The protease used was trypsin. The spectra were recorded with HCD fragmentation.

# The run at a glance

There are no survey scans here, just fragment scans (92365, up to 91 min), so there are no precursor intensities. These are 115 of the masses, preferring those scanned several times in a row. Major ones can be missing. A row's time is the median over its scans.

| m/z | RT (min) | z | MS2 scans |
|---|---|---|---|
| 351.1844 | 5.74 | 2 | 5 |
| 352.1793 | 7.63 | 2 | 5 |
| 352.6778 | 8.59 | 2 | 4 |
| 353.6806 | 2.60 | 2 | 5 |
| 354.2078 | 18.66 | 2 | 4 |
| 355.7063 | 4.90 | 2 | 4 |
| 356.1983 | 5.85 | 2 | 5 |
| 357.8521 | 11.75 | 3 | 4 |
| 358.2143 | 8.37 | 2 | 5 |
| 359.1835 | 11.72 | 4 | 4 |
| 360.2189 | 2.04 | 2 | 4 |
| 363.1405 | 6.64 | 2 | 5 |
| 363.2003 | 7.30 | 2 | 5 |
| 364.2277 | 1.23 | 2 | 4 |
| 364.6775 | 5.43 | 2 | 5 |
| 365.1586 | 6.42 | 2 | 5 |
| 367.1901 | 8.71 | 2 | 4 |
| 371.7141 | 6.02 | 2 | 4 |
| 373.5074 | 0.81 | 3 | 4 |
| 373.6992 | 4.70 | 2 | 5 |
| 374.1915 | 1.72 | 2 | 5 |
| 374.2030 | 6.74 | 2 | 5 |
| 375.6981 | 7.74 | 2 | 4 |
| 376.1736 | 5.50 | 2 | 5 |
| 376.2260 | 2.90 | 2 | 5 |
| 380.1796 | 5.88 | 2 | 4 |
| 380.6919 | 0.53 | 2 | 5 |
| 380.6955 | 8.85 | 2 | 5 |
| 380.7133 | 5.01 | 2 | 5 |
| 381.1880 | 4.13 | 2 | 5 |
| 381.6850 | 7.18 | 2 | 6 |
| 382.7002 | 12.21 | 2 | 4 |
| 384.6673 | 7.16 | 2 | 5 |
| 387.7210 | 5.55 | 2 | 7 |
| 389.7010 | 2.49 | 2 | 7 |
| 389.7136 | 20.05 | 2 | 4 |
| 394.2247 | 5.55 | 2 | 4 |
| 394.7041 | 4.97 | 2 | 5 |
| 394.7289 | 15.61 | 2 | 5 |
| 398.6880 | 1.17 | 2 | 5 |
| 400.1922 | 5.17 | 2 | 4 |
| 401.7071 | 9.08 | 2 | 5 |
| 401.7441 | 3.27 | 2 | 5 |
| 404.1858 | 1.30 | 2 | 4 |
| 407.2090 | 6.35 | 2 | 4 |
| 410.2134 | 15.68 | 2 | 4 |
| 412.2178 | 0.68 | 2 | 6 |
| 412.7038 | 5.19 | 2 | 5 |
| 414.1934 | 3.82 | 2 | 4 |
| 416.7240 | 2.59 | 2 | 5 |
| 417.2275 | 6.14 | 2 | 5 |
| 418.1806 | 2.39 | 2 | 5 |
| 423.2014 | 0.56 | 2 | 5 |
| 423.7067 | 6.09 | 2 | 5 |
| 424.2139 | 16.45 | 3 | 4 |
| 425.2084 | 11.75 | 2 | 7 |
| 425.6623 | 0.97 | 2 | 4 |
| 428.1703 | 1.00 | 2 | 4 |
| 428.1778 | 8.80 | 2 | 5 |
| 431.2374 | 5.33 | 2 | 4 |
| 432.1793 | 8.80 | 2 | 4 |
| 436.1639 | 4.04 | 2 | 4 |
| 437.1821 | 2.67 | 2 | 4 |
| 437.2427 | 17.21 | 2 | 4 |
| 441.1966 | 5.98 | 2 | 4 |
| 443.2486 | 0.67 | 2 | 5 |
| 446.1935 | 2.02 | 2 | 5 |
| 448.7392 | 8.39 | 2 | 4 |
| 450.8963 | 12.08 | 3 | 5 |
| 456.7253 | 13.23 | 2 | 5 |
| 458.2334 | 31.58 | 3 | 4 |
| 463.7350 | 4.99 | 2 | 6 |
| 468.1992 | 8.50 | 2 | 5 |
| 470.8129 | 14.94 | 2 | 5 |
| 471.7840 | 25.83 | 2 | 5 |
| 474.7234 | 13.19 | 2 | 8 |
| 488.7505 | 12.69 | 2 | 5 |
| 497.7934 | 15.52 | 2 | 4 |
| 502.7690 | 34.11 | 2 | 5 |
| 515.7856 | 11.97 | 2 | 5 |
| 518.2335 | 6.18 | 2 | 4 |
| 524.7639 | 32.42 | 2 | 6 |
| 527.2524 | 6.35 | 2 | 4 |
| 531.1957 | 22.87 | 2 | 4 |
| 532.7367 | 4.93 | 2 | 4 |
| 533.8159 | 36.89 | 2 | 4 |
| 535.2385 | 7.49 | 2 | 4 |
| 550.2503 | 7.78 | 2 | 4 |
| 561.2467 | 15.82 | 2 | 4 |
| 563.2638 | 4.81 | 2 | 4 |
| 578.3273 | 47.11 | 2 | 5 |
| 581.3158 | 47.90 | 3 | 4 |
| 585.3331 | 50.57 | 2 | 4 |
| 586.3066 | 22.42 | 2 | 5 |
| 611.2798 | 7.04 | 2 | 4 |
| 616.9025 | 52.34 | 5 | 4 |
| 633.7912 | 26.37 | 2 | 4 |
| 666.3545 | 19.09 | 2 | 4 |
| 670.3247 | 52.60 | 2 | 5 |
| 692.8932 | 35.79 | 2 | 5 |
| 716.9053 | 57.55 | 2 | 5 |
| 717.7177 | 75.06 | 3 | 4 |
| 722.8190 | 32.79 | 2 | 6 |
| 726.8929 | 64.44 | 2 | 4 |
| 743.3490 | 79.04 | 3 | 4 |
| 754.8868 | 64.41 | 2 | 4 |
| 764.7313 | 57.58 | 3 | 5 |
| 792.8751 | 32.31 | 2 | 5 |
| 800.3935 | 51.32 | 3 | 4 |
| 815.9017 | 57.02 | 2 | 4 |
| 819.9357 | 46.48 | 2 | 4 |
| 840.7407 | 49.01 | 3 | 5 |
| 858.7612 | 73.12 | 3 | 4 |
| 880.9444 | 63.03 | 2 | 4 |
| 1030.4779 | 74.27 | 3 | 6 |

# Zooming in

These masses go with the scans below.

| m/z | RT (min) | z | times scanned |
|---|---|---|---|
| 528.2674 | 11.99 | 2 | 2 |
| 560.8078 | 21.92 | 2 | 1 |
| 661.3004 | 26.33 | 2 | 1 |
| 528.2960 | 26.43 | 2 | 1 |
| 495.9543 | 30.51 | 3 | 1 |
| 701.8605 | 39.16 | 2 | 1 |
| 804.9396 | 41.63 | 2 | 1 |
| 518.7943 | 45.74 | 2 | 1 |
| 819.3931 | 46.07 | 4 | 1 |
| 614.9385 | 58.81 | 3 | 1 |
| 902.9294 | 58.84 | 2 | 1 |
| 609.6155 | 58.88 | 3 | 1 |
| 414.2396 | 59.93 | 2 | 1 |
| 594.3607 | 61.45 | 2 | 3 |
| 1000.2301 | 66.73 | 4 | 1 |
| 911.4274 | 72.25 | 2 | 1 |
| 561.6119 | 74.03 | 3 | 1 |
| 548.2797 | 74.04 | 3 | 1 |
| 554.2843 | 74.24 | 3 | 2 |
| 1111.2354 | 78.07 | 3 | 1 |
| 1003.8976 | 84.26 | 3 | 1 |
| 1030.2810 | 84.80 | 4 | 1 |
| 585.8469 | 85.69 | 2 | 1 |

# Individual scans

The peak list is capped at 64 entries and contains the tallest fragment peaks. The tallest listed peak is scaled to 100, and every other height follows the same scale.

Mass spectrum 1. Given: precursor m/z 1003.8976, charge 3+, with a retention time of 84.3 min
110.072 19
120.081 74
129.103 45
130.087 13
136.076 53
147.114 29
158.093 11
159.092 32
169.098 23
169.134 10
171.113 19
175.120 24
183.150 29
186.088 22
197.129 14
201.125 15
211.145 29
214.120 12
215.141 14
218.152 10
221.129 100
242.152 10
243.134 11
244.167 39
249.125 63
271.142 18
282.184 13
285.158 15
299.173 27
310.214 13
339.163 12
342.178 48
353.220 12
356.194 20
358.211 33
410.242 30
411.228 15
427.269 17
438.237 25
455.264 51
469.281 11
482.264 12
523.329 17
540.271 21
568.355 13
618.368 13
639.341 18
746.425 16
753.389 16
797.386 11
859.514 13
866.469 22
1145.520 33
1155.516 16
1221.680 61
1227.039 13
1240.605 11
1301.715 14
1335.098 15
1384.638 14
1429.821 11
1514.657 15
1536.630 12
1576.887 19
Peak labels: 147.114 = y1 +K, 244.167 = y2 +P, 358.211 = y3 +N, 618.368 = y5 +FI, 746.425 = y6 +Q, 859.514 = y7 +I, 1301.715 = y11, 1429.821 = y12 +K, 1576.887 = y13 +F, 1221.680 = y21^2, 171.113 = b2 +IG, 455.264 = b5 +VNA, 568.355 = b6 +I, 129.103 = y1-H2O, 130.087 = y1-NH3, 438.237 = b5-NH3, 427.269 = a5, 271.142 = int(GVN), 282.184 = int(AIP), 285.158 = int(VNA), 299.173 = int(NAI), 342.178 = int(GVNA), 353.220 = int(AIPA), 411.228 = int(PAIE), 540.271 = int(PAIEE), 639.341 = int(PAIEEV), 120.081 = F immonium
First choice: IGVNAIPAIEEVNIFKEDVVIQFINPK
Confidence: 90%

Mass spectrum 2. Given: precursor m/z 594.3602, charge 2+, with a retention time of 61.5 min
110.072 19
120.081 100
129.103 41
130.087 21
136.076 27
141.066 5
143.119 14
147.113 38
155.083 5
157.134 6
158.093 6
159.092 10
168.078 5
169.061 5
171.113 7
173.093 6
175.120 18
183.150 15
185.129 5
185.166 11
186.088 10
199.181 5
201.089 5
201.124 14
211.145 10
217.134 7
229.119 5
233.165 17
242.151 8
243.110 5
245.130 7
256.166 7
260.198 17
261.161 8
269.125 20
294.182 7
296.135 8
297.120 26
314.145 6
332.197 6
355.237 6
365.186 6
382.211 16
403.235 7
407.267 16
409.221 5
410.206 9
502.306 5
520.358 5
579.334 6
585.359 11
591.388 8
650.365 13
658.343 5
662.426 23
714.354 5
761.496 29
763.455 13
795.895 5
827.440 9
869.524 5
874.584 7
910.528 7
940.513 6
Peak labels: 147.113 = y1 +K, 260.198 = y2 +L, 407.267 = y3 +F, 591.388 = y5 +AL, 662.426 = y6 +A, 761.496 = y7 +V, 874.584 = y8 +I, 186.088 = b2 +QG, 243.110 = b3 +G, 314.145 = b4 +A, 129.103 = y1-H2O, 130.087 = y1-NH3, 168.078 = b2-H2O, 169.061 = b2-NH3, 296.135 = b4-H2O, 297.120 = b4-NH3, 409.221 = b5-H2O, 410.206 = b5-NH3, 650.365 = b8-H2O, 763.455 = b9-H2O, 158.093 = a2, 585.359 = prec-H2O^2, 143.119 = int(VA-CO), 157.134 = int(AI-CO), 171.113 = int(VA), 185.129 = int(AI), 233.165 = int(LF-CO), 242.151 = int(GAI), 256.166 = int(AAL), 261.161 = int(LF), 332.197 = int(ALF), 355.237 = int(AIVA), 403.235 = int(AALF), 120.081 = F immonium
First choice: QGGAIVAALFLK
Confidence: 99%

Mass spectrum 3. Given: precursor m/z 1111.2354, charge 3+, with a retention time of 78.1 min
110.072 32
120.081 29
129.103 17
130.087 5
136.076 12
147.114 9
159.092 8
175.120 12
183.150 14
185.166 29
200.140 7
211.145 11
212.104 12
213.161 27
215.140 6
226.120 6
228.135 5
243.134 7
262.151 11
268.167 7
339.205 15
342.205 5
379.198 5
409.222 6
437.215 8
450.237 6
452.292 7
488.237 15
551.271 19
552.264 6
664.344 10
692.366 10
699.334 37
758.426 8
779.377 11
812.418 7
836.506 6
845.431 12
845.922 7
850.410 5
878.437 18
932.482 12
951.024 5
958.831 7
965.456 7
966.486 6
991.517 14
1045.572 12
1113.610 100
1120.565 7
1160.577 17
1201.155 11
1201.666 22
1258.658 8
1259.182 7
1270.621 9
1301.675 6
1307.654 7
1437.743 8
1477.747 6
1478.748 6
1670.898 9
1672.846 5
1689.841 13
Peak labels: 147.114 = y1 +K, 488.237 = y4 +PED, 699.334 = y6 +PN, 812.418 = y7 +I, 1160.577 = y10 +PNH, 1307.654 = y11 +F, 1477.747 = y13 +GL, 1689.841 = y15 +PD, 845.431 = y15^2, 966.486 = y17^2 +LE, 213.161 = b2 +VL, 342.205 = b3 +E, 129.103 = y1-H2O, 130.087 = y1-NH3, 185.166 = a2, 268.167 = int(PLG), 339.205 = int(PLGA), 452.292 = int(PLGAI), 110.072 = H immonium, 120.081 = F immonium, 1478.748 = y13 13C
First choice: VLEPLGAITSGSQFLEPDGLFPNHIPNPEDK
Confidence: 90%

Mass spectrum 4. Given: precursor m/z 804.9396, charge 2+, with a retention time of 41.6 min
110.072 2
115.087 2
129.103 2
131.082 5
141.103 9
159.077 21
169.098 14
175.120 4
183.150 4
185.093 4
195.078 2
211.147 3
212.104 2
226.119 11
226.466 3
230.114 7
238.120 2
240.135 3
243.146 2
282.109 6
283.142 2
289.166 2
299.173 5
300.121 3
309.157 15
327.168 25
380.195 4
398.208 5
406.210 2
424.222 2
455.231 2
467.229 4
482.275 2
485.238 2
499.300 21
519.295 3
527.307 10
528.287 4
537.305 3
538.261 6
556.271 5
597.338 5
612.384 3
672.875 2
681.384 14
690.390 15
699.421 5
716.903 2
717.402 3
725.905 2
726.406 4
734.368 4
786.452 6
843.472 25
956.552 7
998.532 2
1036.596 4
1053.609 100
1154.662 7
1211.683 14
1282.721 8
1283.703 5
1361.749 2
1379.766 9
Peak labels: 175.120 = y1 +R, 289.166 = y2 +N, 1154.662 = y9, 1282.721 = y10 +Q, 725.905 = y12^2 +PA, 159.077 = b2 +AS, 327.168 = b4 +PA, 455.231 = b5 +Q, 716.903 = y12-H2O^2, 717.402 = y12-NH3^2, 238.120 = b3-H2O, 309.157 = b4-H2O, 482.275 = b9-H2O^2, 131.082 = a2, 299.173 = a4, 499.300 = int(TRIQ)
First choice: ASPAQRTRIQNPNR
Confidence: 60%
Could also be: ASAPQRTRIQNPNR - 30%
Two adjacent residues could be the other way round.

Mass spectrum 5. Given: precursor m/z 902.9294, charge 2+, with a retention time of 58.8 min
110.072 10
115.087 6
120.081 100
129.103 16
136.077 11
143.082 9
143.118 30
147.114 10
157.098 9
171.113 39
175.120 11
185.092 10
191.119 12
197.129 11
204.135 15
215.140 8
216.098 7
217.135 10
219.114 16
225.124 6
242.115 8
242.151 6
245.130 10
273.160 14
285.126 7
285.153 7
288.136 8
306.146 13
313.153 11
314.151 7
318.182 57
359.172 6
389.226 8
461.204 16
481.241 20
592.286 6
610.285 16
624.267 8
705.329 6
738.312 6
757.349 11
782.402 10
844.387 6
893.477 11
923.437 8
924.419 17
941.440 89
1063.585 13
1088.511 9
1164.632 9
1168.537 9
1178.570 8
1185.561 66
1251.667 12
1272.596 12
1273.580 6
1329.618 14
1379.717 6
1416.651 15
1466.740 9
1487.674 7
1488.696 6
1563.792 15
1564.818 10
Peak labels: 147.114 = y1 +K, 204.135 = y2 +G, 481.241 = y4 +YN, 610.285 = y5 +E, 757.349 = y6 +F, 844.387 = y7 +S, 941.440 = y8 +P, 1088.511 = y9 +F, 1185.561 = y10 +P, 1272.596 = y11 +S, 1329.618 = y12 +G, 1416.651 = y13 +S, 171.113 = b2 +AV, 318.182 = b3 +F, 129.103 = y1-H2O, 923.437 = y8-H2O, 924.419 = y8-NH3, 1168.537 = y10-NH3, 143.118 = a2, 157.098 = int(SP-CO), 185.092 = int(SP), 191.119 = int(FA-CO), 216.098 = int(ASG), 217.135 = int(PF-CO), 219.114 = int(FA), 242.115 = int(GSP), 245.130 = int(PF), 288.136 = int(FAS-H2O), 306.146 = int(FAS), 461.204 = int(PSFE), 624.267 = int(PSFEY), 705.329 = int(PFPSFE), 738.312 = int(PSFEYN), 120.081 = F immonium, 136.077 = Y immonium
First choice: AVFASGSPFPSFEYNGK
Confidence: 99%
Likely also present: AAVPSGASTGIYEALELR, 2+, precursor 902.97. Ions: 143.082 = b2, 175.120 = y1, 242.151 = b3, 893.477 = y7, 1063.585 = y9, 1164.632 = y10, 1251.667 = y11, 1379.717 = y13

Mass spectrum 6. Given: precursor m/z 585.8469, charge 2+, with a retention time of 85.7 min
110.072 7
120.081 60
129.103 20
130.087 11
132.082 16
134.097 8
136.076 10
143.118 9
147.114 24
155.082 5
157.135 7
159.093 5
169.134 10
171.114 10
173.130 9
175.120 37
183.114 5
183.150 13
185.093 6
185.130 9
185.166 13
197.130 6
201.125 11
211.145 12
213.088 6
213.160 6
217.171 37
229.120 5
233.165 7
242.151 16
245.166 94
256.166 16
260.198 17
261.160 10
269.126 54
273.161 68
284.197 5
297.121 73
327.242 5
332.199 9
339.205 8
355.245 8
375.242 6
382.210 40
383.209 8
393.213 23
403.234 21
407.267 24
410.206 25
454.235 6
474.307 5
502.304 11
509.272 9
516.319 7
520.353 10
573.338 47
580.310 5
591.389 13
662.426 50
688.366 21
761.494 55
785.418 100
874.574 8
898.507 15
Relative to scan 2, the neutral mass is about 17.03 Da lighter. Shared peaks include scan 2's y1, y2, y3, y5, y6, y7 and y8. Shifted by that mass: scan 2's b4 to 297.121.
Peak labels: 147.114 = y1 +K, 260.198 = y2 +L, 407.267 = y3 +F, 520.353 = y4 +L, 591.389 = y5 +A, 662.426 = y6 +A, 761.494 = y7 +V, 874.574 = y8 +I, 297.121 = b4, 410.206 = b5 +I, 509.272 = b6 +V, 580.310 = b7 +A, 129.103 = y1-H2O, 130.087 = y1-NH3, 269.126 = a4, 382.210 = a5, 242.151 = int(GAI), 256.166 = int(AAL), 284.197 = int(AIV), 332.199 = int(ALF), 403.234 = int(AALF), 120.081 = F immonium
First choice: [Gln->pyro-Glu]-QGGAIVAALFLK
Confidence: 99%

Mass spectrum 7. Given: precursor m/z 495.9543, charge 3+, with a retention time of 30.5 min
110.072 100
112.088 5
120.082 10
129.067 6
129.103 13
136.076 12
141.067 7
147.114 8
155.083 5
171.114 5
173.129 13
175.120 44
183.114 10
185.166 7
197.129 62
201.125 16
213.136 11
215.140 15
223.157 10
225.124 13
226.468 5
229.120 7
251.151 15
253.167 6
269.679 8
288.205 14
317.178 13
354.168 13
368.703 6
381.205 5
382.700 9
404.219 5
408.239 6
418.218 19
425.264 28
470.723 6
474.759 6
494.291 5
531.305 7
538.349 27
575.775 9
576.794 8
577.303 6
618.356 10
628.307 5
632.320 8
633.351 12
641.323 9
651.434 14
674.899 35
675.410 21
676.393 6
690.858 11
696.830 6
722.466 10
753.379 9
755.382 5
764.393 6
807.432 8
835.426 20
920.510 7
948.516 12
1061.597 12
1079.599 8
Peak labels: 175.120 = y1 +R, 288.205 = y2 +L, 425.264 = y3 +H, 213.136 = y3^2, 538.349 = y4 +L, 269.679 = y4^2, 651.434 = y5 +L, 722.466 = y6 +A, 1079.599 = y9 +PEM, 618.356 = y10^2 +R, 674.899 = y11^2 +L, 251.151 = b2 +HL, 633.351 = b5 +RPE, 317.178 = b5^2, 764.393 = b6 +M, 382.700 = b6^2, 835.426 = b7 +A, 418.218 = b7^2, 948.516 = b8 +L, 474.759 = b8^2, 1061.597 = b9 +L, 531.305 = b9^2, 408.239 = y3-NH3, 223.157 = a2, 807.432 = a7, 110.072 = H immonium, 112.088 = R-NH3 immonium
First choice: HLRPEMALLHLR
Confidence: 99%

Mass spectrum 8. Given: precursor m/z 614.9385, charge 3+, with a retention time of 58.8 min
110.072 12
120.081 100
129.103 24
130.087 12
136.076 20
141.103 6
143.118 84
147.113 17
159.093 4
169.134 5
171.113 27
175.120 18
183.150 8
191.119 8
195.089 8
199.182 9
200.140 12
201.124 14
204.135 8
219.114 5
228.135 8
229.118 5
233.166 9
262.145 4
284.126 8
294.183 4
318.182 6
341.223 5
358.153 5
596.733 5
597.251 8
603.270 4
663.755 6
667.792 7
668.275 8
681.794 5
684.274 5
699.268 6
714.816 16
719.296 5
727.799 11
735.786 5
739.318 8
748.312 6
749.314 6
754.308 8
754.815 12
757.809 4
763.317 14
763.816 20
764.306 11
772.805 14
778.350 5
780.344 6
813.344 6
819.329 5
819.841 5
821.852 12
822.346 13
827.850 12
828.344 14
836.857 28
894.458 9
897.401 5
Peak labels: 147.113 = y1 +K, 204.135 = y2 +G, 727.799 = y13^2, 763.317 = y14^2 +A, 836.857 = y15^2 +F, 171.113 = b2 +AV, 318.182 = b3 +F, 129.103 = y1-H2O, 130.087 = y1-NH3, 719.296 = y13-NH3^2, 754.308 = y14-H2O^2, 754.815 = y14-NH3^2, 827.850 = y15-H2O^2, 828.344 = y15-NH3^2, 143.118 = a2, 191.119 = int(FA-CO), 219.114 = int(FA), 120.081 = F immonium, 136.076 = Y immonium, 763.816 = y14^2 13C
First choice: AVFASGSPFPSFEYNGK with a calcium ion in place of two protons (+37.947 Da) (unlocalised)
Confidence: 40%
Could also be: none of these - 60%

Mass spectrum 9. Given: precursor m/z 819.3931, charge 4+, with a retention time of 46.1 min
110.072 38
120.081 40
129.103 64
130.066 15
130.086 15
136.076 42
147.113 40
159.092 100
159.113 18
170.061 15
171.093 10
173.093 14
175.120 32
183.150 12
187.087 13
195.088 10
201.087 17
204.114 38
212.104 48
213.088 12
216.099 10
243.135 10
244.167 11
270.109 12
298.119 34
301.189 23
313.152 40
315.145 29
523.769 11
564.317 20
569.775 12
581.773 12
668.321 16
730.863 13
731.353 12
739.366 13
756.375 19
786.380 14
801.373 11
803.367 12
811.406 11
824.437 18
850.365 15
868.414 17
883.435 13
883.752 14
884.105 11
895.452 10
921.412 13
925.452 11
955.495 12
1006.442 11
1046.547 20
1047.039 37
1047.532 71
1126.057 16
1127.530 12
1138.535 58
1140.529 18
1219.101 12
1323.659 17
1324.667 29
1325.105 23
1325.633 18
Peak labels: 175.120 = y1 +R, 668.321 = y6, 739.366 = y7 +A, 1138.535 = y12, 569.775 = y12^2, 1323.659 = y14 +GK, 730.863 = y15^2 +H, 868.414 = y17^2 +FQ, 1047.039 = y20^2 +PFL, 1126.057 = y22^2 +GT, 1324.667 = y26^2, 883.435 = y26^3, 315.145 = b2 +WQ, 786.380 = y16-NH3^2, 298.119 = b2-NH3, 1006.442 = b9-H2O, 216.099 = int(GAS), 270.109 = int(PDG), 313.152 = int(PNT), 110.072 = H immonium, 120.081 = F immonium, 159.092 = W immonium, 1047.532 = y20^2 13C
First choice: WQPNTPDGQGTPFLFQHGKPGASSAGGTFMR
Confidence: 90%

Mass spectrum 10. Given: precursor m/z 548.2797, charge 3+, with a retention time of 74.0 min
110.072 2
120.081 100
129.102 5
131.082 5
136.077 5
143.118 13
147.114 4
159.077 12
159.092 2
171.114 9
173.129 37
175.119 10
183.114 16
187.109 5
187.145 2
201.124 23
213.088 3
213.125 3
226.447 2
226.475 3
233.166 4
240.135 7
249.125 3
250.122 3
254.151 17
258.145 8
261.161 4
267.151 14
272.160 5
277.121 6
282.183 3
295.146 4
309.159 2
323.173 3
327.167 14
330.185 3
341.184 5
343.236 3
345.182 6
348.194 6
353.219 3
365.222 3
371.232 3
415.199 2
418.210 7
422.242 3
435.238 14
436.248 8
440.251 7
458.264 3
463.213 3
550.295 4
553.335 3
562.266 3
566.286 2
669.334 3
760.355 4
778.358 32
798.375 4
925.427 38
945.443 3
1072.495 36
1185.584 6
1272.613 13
Peak labels: 175.119 = y1 +R, 435.238 = y3 +PY, 566.286 = y4 +M, 778.358 = y6 +ET[Dehydrated], 925.427 = y7 +F, 463.213 = y7^2, 1072.495 = y8 +F, 1185.584 = y9 +I, 1272.613 = y10 +S, 201.124 = b2 +IS, 272.160 = b3 +A, 371.232 = b4 +V, 458.264 = b5 +S, 418.210 = y3-NH3, 760.355 = y6-H2O, 183.114 = b2-H2O, 254.151 = b3-H2O, 353.219 = b4-H2O, 440.251 = b5-H2O, 553.335 = b6-H2O, 173.129 = a2, 343.236 = a4, 131.082 = int(SA-CO), 143.118 = int(AV-CO), 159.077 = int(SA), 171.114 = int(AV), 187.109 = int(VS), 213.088 = int(ET[Dehydrated]), 233.166 = int(IF-CO), 240.135 = int(SAV-H2O), 249.125 = int(FE-CO), 258.145 = int(SAV), 261.161 = int(IF), 267.151 = int(FF-CO), 277.121 = int(FE), 295.146 = int(FF), 330.185 = int(SIF-H2O), 348.194 = int(SIF), 120.081 = F immonium, 136.077 = Y immonium
First choice: ISAVSIFFET[Dehydrated]MPYR
Confidence: 60%
Could also be: ISAVSIFFE[Dehydrated]TMPYR - 25%
The peaks do not settle the modification site.

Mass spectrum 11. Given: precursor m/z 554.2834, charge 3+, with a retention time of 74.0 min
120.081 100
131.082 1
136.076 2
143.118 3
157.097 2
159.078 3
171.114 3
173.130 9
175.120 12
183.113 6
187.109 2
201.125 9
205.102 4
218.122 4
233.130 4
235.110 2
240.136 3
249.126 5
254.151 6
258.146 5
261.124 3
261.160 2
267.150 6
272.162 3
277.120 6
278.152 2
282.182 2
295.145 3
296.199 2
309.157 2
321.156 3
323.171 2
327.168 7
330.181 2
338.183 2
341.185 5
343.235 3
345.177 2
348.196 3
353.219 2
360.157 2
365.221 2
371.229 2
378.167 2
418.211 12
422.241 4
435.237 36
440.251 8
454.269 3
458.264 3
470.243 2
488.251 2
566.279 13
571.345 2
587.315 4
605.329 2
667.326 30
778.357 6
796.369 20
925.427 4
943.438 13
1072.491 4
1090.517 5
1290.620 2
Peak labels: 175.120 = y1 +R, 338.183 = y2 +Y, 435.237 = y3 +P, 218.122 = y3^2, 566.279 = y4 +M, 667.326 = y5 +T, 796.369 = y6 +E, 943.438 = y7 +F, 1090.517 = y8 +F, 1290.620 = y10 +SI, 201.125 = b2 +IS, 272.162 = b3 +A, 371.229 = b4 +V, 458.264 = b5 +S, 571.345 = b6 +I, 321.156 = y2-NH3, 418.211 = y3-NH3, 778.357 = y6-H2O, 925.427 = y7-H2O, 1072.491 = y8-H2O, 183.113 = b2-H2O, 254.151 = b3-H2O, 353.219 = b4-H2O, 440.251 = b5-H2O, 173.130 = a2, 343.235 = a4, 131.082 = int(SA-CO), 143.118 = int(AV-CO), 159.078 = int(SA), 171.114 = int(AV), 187.109 = int(VS), 233.130 = int(PY-CO), 240.136 = int(SAV-H2O), 249.126 = int(FE-CO), 258.146 = int(SAV), 261.124 = int(PY), 261.160 = int(IF), 267.150 = int(FF-CO), 277.120 = int(FE), 295.145 = int(FF), 330.181 = int(SIF-H2O), 345.177 = int(SAVS), 348.196 = int(SIF), 360.157 = int(FET-H2O), 378.167 = int(FET), 120.081 = F immonium, 136.076 = Y immonium
First choice: ISAVSIFFETMPYR
Confidence: 99%

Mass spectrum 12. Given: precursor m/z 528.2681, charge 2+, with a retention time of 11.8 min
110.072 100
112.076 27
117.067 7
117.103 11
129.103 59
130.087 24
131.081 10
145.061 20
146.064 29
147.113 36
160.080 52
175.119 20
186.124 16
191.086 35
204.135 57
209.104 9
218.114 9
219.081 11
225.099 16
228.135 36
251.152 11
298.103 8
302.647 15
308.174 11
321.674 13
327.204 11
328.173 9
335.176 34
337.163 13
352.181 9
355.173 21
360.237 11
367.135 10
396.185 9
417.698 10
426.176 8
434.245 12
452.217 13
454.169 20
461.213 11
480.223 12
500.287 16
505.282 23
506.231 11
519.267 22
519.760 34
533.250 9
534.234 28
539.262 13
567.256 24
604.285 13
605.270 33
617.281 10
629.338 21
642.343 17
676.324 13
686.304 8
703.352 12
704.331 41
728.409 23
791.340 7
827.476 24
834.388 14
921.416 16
Peak labels: 147.113 = y1 +K, 204.135 = y2 +G, 335.176 = y3 +M, 434.245 = y4 +V, 505.282 = y5 +A, 642.343 = y6 +H, 321.674 = y6^2, 129.103 = y1-H2O, 130.087 = y1-NH3, 186.124 = y2-H2O, 298.103 = b3-NH3, 396.185 = b4-H2O, 533.250 = b5-H2O, 534.234 = b5-NH3, 604.285 = b6-H2O, 605.270 = b6-NH3, 302.647 = b6-H2O^2, 703.352 = b7-H2O, 352.181 = b7-H2O^2, 834.388 = b8-H2O, 417.698 = b8-H2O^2, 519.267 = prec-H2O^2, 519.760 = prec-NH3^2, 209.104 = int(HA), 308.174 = int(VHA), 110.072 = H immonium
First choice: QGEVHAVMGK
Confidence: 99%

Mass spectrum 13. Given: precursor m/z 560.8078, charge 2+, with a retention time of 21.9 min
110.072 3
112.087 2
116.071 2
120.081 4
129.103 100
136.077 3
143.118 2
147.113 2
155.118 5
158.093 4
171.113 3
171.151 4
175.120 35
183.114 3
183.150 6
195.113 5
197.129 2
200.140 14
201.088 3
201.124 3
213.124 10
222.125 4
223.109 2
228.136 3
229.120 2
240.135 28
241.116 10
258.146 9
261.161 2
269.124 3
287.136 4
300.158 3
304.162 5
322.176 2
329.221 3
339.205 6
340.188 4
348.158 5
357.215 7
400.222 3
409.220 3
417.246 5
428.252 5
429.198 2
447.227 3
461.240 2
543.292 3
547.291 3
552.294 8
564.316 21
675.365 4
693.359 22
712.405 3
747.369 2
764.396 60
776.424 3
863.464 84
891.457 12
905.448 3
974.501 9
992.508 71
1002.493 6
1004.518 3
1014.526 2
Peak labels: 175.120 = y1 +R, 304.162 = y2 +E, 417.246 = y3 +I, 564.316 = y4 +F, 693.359 = y5 +E, 764.396 = y6 +A, 863.464 = y7 +V, 992.508 = y8 +E, 258.146 = b2 +KE, 357.215 = b3 +V, 428.252 = b4 +A, 158.093 = y1-NH3, 287.136 = y2-NH3, 400.222 = y3-NH3, 547.291 = y4-NH3, 747.369 = y6-NH3, 974.501 = y8-H2O, 240.135 = b2-H2O, 241.116 = b2-NH3, 339.205 = b3-H2O, 340.188 = b3-NH3, 329.221 = a3, 552.294 = prec-NH3^2, 143.118 = int(VA-CO), 171.113 = int(VA), 201.088 = int(AE), 201.124 = int(EV-CO), 229.120 = int(EV), 261.161 = int(FI), 300.158 = int(EVA), 348.158 = int(AEF), 429.198 = int(EVAE), 447.227 = int(VAEF), 461.240 = int(AEFI), 112.087 = R-NH3 immonium, 120.081 = F immonium
First choice: KEVAEFIER
Confidence: 90%

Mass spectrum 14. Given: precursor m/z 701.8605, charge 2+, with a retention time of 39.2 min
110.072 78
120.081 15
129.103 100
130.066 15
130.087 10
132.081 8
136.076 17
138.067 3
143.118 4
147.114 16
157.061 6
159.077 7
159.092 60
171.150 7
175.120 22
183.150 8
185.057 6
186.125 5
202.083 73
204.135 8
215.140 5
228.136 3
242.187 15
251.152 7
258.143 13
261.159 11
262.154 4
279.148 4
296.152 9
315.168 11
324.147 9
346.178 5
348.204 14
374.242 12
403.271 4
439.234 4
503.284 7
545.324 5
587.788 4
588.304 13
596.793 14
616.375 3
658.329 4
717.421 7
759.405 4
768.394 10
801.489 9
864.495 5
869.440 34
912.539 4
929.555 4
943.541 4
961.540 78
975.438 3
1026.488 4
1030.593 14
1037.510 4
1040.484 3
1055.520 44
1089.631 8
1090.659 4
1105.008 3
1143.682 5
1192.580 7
Peak labels: 175.120 = y1 +R, 439.234 = y3 +YT, 768.394 = y6 +SLE, 869.440 = y7 +T, 1055.520 = y8 +W, 1192.580 = y9 +H, 596.793 = y9^2, 348.204 = b3 +PLH, 1037.510 = y8-H2O, 587.788 = y9-H2O^2, 183.150 = a2, 110.072 = H immonium, 136.076 = Y immonium, 159.092 = W immonium
First choice: PLHWTSLEYTR
Confidence: 99%

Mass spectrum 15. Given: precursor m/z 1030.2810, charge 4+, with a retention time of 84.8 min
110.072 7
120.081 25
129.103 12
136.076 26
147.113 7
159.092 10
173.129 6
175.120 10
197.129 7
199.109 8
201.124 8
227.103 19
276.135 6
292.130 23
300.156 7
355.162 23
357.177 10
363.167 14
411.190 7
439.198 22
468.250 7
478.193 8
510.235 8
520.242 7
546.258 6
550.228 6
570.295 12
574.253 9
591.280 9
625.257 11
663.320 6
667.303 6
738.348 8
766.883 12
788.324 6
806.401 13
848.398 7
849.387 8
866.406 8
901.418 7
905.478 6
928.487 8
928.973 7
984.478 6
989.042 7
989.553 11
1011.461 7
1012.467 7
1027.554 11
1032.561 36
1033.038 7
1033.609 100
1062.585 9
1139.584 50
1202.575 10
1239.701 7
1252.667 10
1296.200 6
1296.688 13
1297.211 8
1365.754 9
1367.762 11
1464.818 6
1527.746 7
Peak labels: 175.120 = y1 +R, 806.401 = y8, 905.478 = y9 +V, 1139.584 = y11 +PH, 570.295 = y11^2, 1252.667 = y12 +L, 1365.754 = y13 +L, 1464.818 = y14 +V, 989.042 = y19^2, 1062.585 = y20^2 +F, 1296.200 = y24^2, 1202.575 = b12, 1527.746 = b15 +PEV, 300.156 = int(GLE), 355.162 = int(PEQ), 357.177 = int(LEN), 468.250 = int(PEQL), 110.072 = H immonium, 120.081 = F immonium
First choice: LGGAGLDVFENEPEVPEQLFGLENVVLLPHVGSGTVETR
Confidence: 90%

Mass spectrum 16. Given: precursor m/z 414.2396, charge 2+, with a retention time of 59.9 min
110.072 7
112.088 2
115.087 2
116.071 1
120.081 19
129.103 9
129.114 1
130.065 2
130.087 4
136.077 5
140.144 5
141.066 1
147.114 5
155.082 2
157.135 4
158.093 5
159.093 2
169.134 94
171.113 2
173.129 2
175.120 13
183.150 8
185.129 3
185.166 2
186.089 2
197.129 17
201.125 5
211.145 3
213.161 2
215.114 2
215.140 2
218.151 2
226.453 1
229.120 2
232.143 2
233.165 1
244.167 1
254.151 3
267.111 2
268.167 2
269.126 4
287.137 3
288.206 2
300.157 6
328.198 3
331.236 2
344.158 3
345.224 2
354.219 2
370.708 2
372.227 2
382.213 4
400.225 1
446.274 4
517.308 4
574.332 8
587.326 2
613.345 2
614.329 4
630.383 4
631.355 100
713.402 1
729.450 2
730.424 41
Peak labels: 175.120 = y1 +R, 232.143 = y2 +G, 345.224 = y3 +L, 446.274 = y4 +T, 517.308 = y5 +A, 574.332 = y6 +G, 631.355 = y7 +G, 730.424 = y8 +V, 197.129 = b2 +PV, 254.151 = b3 +G, 382.213 = b5 +GA, 158.093 = y1-NH3, 215.114 = y2-NH3, 328.198 = y3-NH3, 613.345 = y7-H2O, 614.329 = y7-NH3, 713.402 = y8-NH3, 169.134 = a2, 171.113 = int(LG), 186.089 = int(GGA), 215.140 = int(TL), 287.137 = int(GGAT), 112.088 = R-NH3 immonium, 129.114 = R immonium
First choice: PVGGATLGR
Confidence: 99%

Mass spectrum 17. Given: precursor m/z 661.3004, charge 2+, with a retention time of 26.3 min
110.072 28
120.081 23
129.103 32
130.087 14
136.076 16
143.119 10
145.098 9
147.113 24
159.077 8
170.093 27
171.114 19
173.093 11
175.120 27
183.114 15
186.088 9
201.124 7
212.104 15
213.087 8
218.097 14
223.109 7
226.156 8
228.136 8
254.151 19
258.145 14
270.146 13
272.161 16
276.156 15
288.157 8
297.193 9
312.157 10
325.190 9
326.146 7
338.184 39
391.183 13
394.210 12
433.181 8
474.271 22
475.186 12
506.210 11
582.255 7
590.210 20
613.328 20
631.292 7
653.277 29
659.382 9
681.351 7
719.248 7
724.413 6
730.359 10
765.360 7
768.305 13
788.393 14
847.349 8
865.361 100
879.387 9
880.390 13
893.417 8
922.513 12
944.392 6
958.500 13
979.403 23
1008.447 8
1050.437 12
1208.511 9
Peak labels: 147.113 = y1 +K, 276.156 = y2 +E, 391.183 = y3 +D, 506.210 = y4 +D, 653.277 = y5 +F, 768.305 = y6 +D, 865.361 = y7 +P, 433.181 = y7^2, 979.403 = y8 +N, 1050.437 = y9 +A, 1208.511 = y11 +GT, 171.114 = b2 +LG, 272.161 = b3 +T, 129.103 = y1-H2O, 130.087 = y1-NH3, 258.145 = y2-H2O, 847.349 = y7-H2O, 254.151 = b3-H2O, 325.190 = b4-H2O, 143.119 = a2, 145.098 = int(TA-CO), 159.077 = int(GT), 173.093 = int(TA), 186.088 = int(AN), 212.104 = int(NP), 213.087 = int(PD), 475.186 = int(PDFD), 590.210 = int(PDFDD), 120.081 = F immonium
First choice: LGTANPDFDDEK
Confidence: 99%

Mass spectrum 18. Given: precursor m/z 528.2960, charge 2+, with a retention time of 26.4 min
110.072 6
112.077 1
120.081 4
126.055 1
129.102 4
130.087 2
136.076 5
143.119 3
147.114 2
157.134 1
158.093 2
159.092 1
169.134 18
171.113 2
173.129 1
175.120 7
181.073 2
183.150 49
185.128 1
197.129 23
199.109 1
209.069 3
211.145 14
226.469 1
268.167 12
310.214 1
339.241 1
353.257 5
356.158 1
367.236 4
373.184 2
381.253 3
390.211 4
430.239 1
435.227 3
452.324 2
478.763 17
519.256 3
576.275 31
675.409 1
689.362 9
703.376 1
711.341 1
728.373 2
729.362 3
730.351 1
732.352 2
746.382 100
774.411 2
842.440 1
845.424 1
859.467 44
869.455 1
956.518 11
Peak labels: 175.120 = y1 +R, 390.211 = y3 +NT, 519.256 = y4 +E, 576.275 = y5 +G, 689.362 = y6 +I, 746.382 = y7 +G, 859.467 = y8 +L, 430.239 = y8^2, 956.518 = y9 +P, 478.763 = y9^2, 197.129 = b2 +VP, 310.214 = b3 +L, 367.236 = b4 +G, 158.093 = y1-NH3, 373.184 = y3-NH3, 728.373 = y7-H2O, 729.362 = y7-NH3, 842.440 = y8-NH3, 169.134 = a2, 339.241 = a4, 143.119 = int(LG-CO), 171.113 = int(LG), 183.150 = int(PL-CO), 211.145 = int(PL), 268.167 = int(PLG), 381.253 = int(PLGI)
First choice: VPLGIGENTR
Confidence: 50%
Could also be: VPIGIGENTR - 50%
Leucine and isoleucine cannot be told apart here.

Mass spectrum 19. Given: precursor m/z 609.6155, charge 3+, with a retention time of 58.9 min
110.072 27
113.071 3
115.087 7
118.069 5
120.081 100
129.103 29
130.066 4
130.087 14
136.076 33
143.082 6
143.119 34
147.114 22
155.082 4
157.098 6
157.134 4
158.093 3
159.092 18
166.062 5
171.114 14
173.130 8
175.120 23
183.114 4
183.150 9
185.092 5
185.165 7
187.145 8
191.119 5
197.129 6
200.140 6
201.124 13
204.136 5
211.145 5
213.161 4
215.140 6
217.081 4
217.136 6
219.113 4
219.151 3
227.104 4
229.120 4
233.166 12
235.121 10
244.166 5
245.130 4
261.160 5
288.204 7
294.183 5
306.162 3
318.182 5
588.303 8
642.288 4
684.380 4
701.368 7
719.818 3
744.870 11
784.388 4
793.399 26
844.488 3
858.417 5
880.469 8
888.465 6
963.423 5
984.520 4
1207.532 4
Peak labels: 147.114 = y1 +K, 204.136 = y2 +G, 963.423 = y8, 1207.532 = y10 +PF, 719.818 = y13^2 +SGS, 171.114 = b2 +AV, 318.182 = b3 +F, 129.103 = y1-H2O, 130.087 = y1-NH3, 143.119 = a2, 120.081 = F immonium, 136.076 = Y immonium
First choice: AVFASGSPFPSFEYNGK, carrying a sodium ion in place of a proton (+21.982 Da) at an undetermined site
Confidence: 40%
Could also be: none of these - 60%

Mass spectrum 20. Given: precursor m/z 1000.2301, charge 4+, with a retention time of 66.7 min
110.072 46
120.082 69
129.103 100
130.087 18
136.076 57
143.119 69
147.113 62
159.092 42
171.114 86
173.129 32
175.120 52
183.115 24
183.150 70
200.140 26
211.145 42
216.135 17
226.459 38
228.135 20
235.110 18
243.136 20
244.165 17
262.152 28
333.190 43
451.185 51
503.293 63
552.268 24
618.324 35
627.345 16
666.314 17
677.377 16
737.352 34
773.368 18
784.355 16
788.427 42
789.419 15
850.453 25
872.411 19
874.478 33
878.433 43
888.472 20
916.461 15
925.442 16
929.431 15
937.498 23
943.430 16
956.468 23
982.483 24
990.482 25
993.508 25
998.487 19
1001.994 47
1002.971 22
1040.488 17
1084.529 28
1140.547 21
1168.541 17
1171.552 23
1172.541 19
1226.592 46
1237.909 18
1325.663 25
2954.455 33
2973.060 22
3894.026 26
Peak labels: none
First choice: no peptide assigned

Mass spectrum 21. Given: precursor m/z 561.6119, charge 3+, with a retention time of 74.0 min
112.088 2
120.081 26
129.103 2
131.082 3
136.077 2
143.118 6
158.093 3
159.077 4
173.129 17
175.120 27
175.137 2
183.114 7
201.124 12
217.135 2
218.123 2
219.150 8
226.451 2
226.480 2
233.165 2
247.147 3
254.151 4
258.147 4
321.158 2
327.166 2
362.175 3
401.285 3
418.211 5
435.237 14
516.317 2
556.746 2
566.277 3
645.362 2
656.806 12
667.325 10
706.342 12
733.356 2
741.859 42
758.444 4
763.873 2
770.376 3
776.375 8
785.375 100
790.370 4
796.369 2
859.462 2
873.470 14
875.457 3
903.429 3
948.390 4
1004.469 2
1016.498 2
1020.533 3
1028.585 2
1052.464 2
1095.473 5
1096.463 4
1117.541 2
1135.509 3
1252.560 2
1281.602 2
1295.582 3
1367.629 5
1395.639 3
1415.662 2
Against scan 11, this peptide measures about 21.99 Da heavier. The peaks in common include scan 11's b2, y1, y3, y3^2, y4 and y5.
Peak labels: 175.120 = y1 +R, 435.237 = y3 +PY, 218.123 = y3^2, 566.277 = y4 +M, 667.325 = y5 +T, 556.746 = y8^2 +FFE[Cation:Na], 656.806 = y10^2 +SI, 706.342 = y11^2 +V, 741.859 = y12^2 +A, 785.375 = y13^2 +S, 201.124 = b2 +IS, 158.093 = y1-NH3, 321.158 = y2-NH3, 418.211 = y3-NH3, 948.390 = y7-NH3, 1295.582 = y10-NH3, 776.375 = y13-H2O^2, 183.114 = b2-H2O, 254.151 = b3-H2O, 173.129 = a2, 131.082 = int(SA-CO), 159.077 = int(SA), 258.147 = int(SAV), 112.088 = R-NH3 immonium, 120.081 = F immonium, 136.077 = Y immonium
First choice: ISAVSIFFETMPYR, carrying a sodium ion in place of a proton (+21.982 Da) at an undetermined site
Confidence: 90%

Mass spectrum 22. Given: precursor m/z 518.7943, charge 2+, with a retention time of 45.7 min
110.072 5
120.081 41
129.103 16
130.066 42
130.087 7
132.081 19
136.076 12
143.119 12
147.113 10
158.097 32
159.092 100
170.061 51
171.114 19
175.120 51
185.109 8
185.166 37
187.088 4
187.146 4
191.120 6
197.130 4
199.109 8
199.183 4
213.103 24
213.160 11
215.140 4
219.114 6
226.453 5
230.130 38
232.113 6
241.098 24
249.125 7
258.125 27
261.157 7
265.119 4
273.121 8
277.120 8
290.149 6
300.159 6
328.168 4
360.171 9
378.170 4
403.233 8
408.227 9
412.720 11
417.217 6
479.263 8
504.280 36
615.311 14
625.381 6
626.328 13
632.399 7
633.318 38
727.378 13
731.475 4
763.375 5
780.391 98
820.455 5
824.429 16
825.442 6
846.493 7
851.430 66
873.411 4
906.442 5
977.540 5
Peak labels: 147.113 = y1 +K, 261.157 = y2 +N, 408.227 = y3 +F, 479.263 = y4 +A, 626.328 = y5 +F, 727.378 = y6 +T, 824.429 = y7 +P, 412.720 = y7^2, 213.160 = b2 +VL, 129.103 = y1-H2O, 130.087 = y1-NH3, 185.166 = a2, 120.081 = F immonium
First choice: VLPTFAFNK
Confidence: 98%

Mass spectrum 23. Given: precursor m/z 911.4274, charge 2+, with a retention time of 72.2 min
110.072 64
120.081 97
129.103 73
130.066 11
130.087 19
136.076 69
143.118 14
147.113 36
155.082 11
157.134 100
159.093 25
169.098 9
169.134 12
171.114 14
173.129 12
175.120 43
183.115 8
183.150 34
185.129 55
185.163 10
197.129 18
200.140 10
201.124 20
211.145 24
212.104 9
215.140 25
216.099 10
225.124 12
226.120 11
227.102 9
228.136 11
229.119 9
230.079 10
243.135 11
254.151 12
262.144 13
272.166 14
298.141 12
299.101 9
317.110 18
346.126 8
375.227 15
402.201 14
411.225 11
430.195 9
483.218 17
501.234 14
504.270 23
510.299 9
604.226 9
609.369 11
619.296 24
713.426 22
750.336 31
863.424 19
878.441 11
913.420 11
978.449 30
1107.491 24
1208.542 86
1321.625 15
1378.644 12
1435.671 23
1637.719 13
Peak labels: 147.113 = y1 +K, 262.144 = y2 +D, 375.227 = y3 +L, 504.270 = y4 +E, 619.296 = y5 +D, 750.336 = y6 +M, 863.424 = y7 +I, 978.449 = y8 +D, 1107.491 = y9 +E, 1208.542 = y10 +T, 1321.625 = y11 +I, 1378.644 = y12 +G, 1435.671 = y13 +G, 1637.719 = y15 +SD, 185.129 = b2 +AL, 272.166 = b3 +S, 501.234 = b6 +DGG, 129.103 = y1-H2O, 130.087 = y1-NH3, 254.151 = b3-H2O, 483.218 = b6-H2O, 157.134 = a2, 143.118 = int(GI-CO), 171.114 = int(GI), 173.129 = int(LS-CO), 183.115 = int(LS-H2O), 197.129 = int(IT-H2O), 201.124 = int(LS), 215.140 = int(IT), 225.124 = int(EL-H2O), 228.136 = int(GGI), 229.119 = int(DI), 230.079 = int(DGG), 243.135 = int(EL), 317.110 = int(SDGG), 346.126 = int(TED)
First choice: ALSDGGITEDIMDELDK
Confidence: 98%

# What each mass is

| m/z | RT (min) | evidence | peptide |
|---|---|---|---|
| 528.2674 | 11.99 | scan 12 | QGEVHAVMGK |
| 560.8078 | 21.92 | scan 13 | KEVAEFIER |
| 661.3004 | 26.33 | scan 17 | LGTANPDFDDEK |
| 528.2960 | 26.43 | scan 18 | VPLGIGENTR (I or L uncertain) |
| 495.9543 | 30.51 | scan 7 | HLRPEMALLHLR |
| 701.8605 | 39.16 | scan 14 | PLHWTSLEYTR |
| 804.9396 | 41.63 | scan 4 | ASPAQRTRIQNPNR (uncertain) |
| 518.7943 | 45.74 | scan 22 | VLPTFAFNK |
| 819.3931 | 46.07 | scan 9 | WQPNTPDGQGTPFLFQHGKPGASSAGGTFMR |
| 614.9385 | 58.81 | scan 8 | AVFASGSPFPSFEYNGK plus a calcium ion in place of two protons (+37.947 Da), site not determined (only a guess) |
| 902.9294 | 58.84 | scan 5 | AVFASGSPFPSFEYNGK |
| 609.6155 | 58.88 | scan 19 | AVFASGSPFPSFEYNGK + a sodium ion in place of a proton (+21.982 Da) (site open) (only a guess) |
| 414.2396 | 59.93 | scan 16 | PVGGATLGR |
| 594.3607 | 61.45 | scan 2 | QGGAIVAALFLK |
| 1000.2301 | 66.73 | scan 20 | unknown |
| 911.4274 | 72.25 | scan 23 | ALSDGGITEDIMDELDK |
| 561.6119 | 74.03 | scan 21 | ISAVSIFFETMPYR with a sodium ion in place of a proton (+21.982 Da) (unlocalised) |
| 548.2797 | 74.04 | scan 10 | ISAVSIFFET[Dehydrated]MPYR (site uncertain) |
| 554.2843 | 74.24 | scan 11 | ISAVSIFFETMPYR |
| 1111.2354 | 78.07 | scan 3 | VLEPLGAITSGSQFLEPDGLFPNHIPNPEDK |
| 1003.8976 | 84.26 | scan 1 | IGVNAIPAIEEVNIFKEDVVIQFINPK |
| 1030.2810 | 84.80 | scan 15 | LGGAGLDVFENEPEVPEQLFGLENVVLLPHVGSGTVETR |
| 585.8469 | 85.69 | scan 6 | [Gln->pyro-Glu]-QGGAIVAALFLK |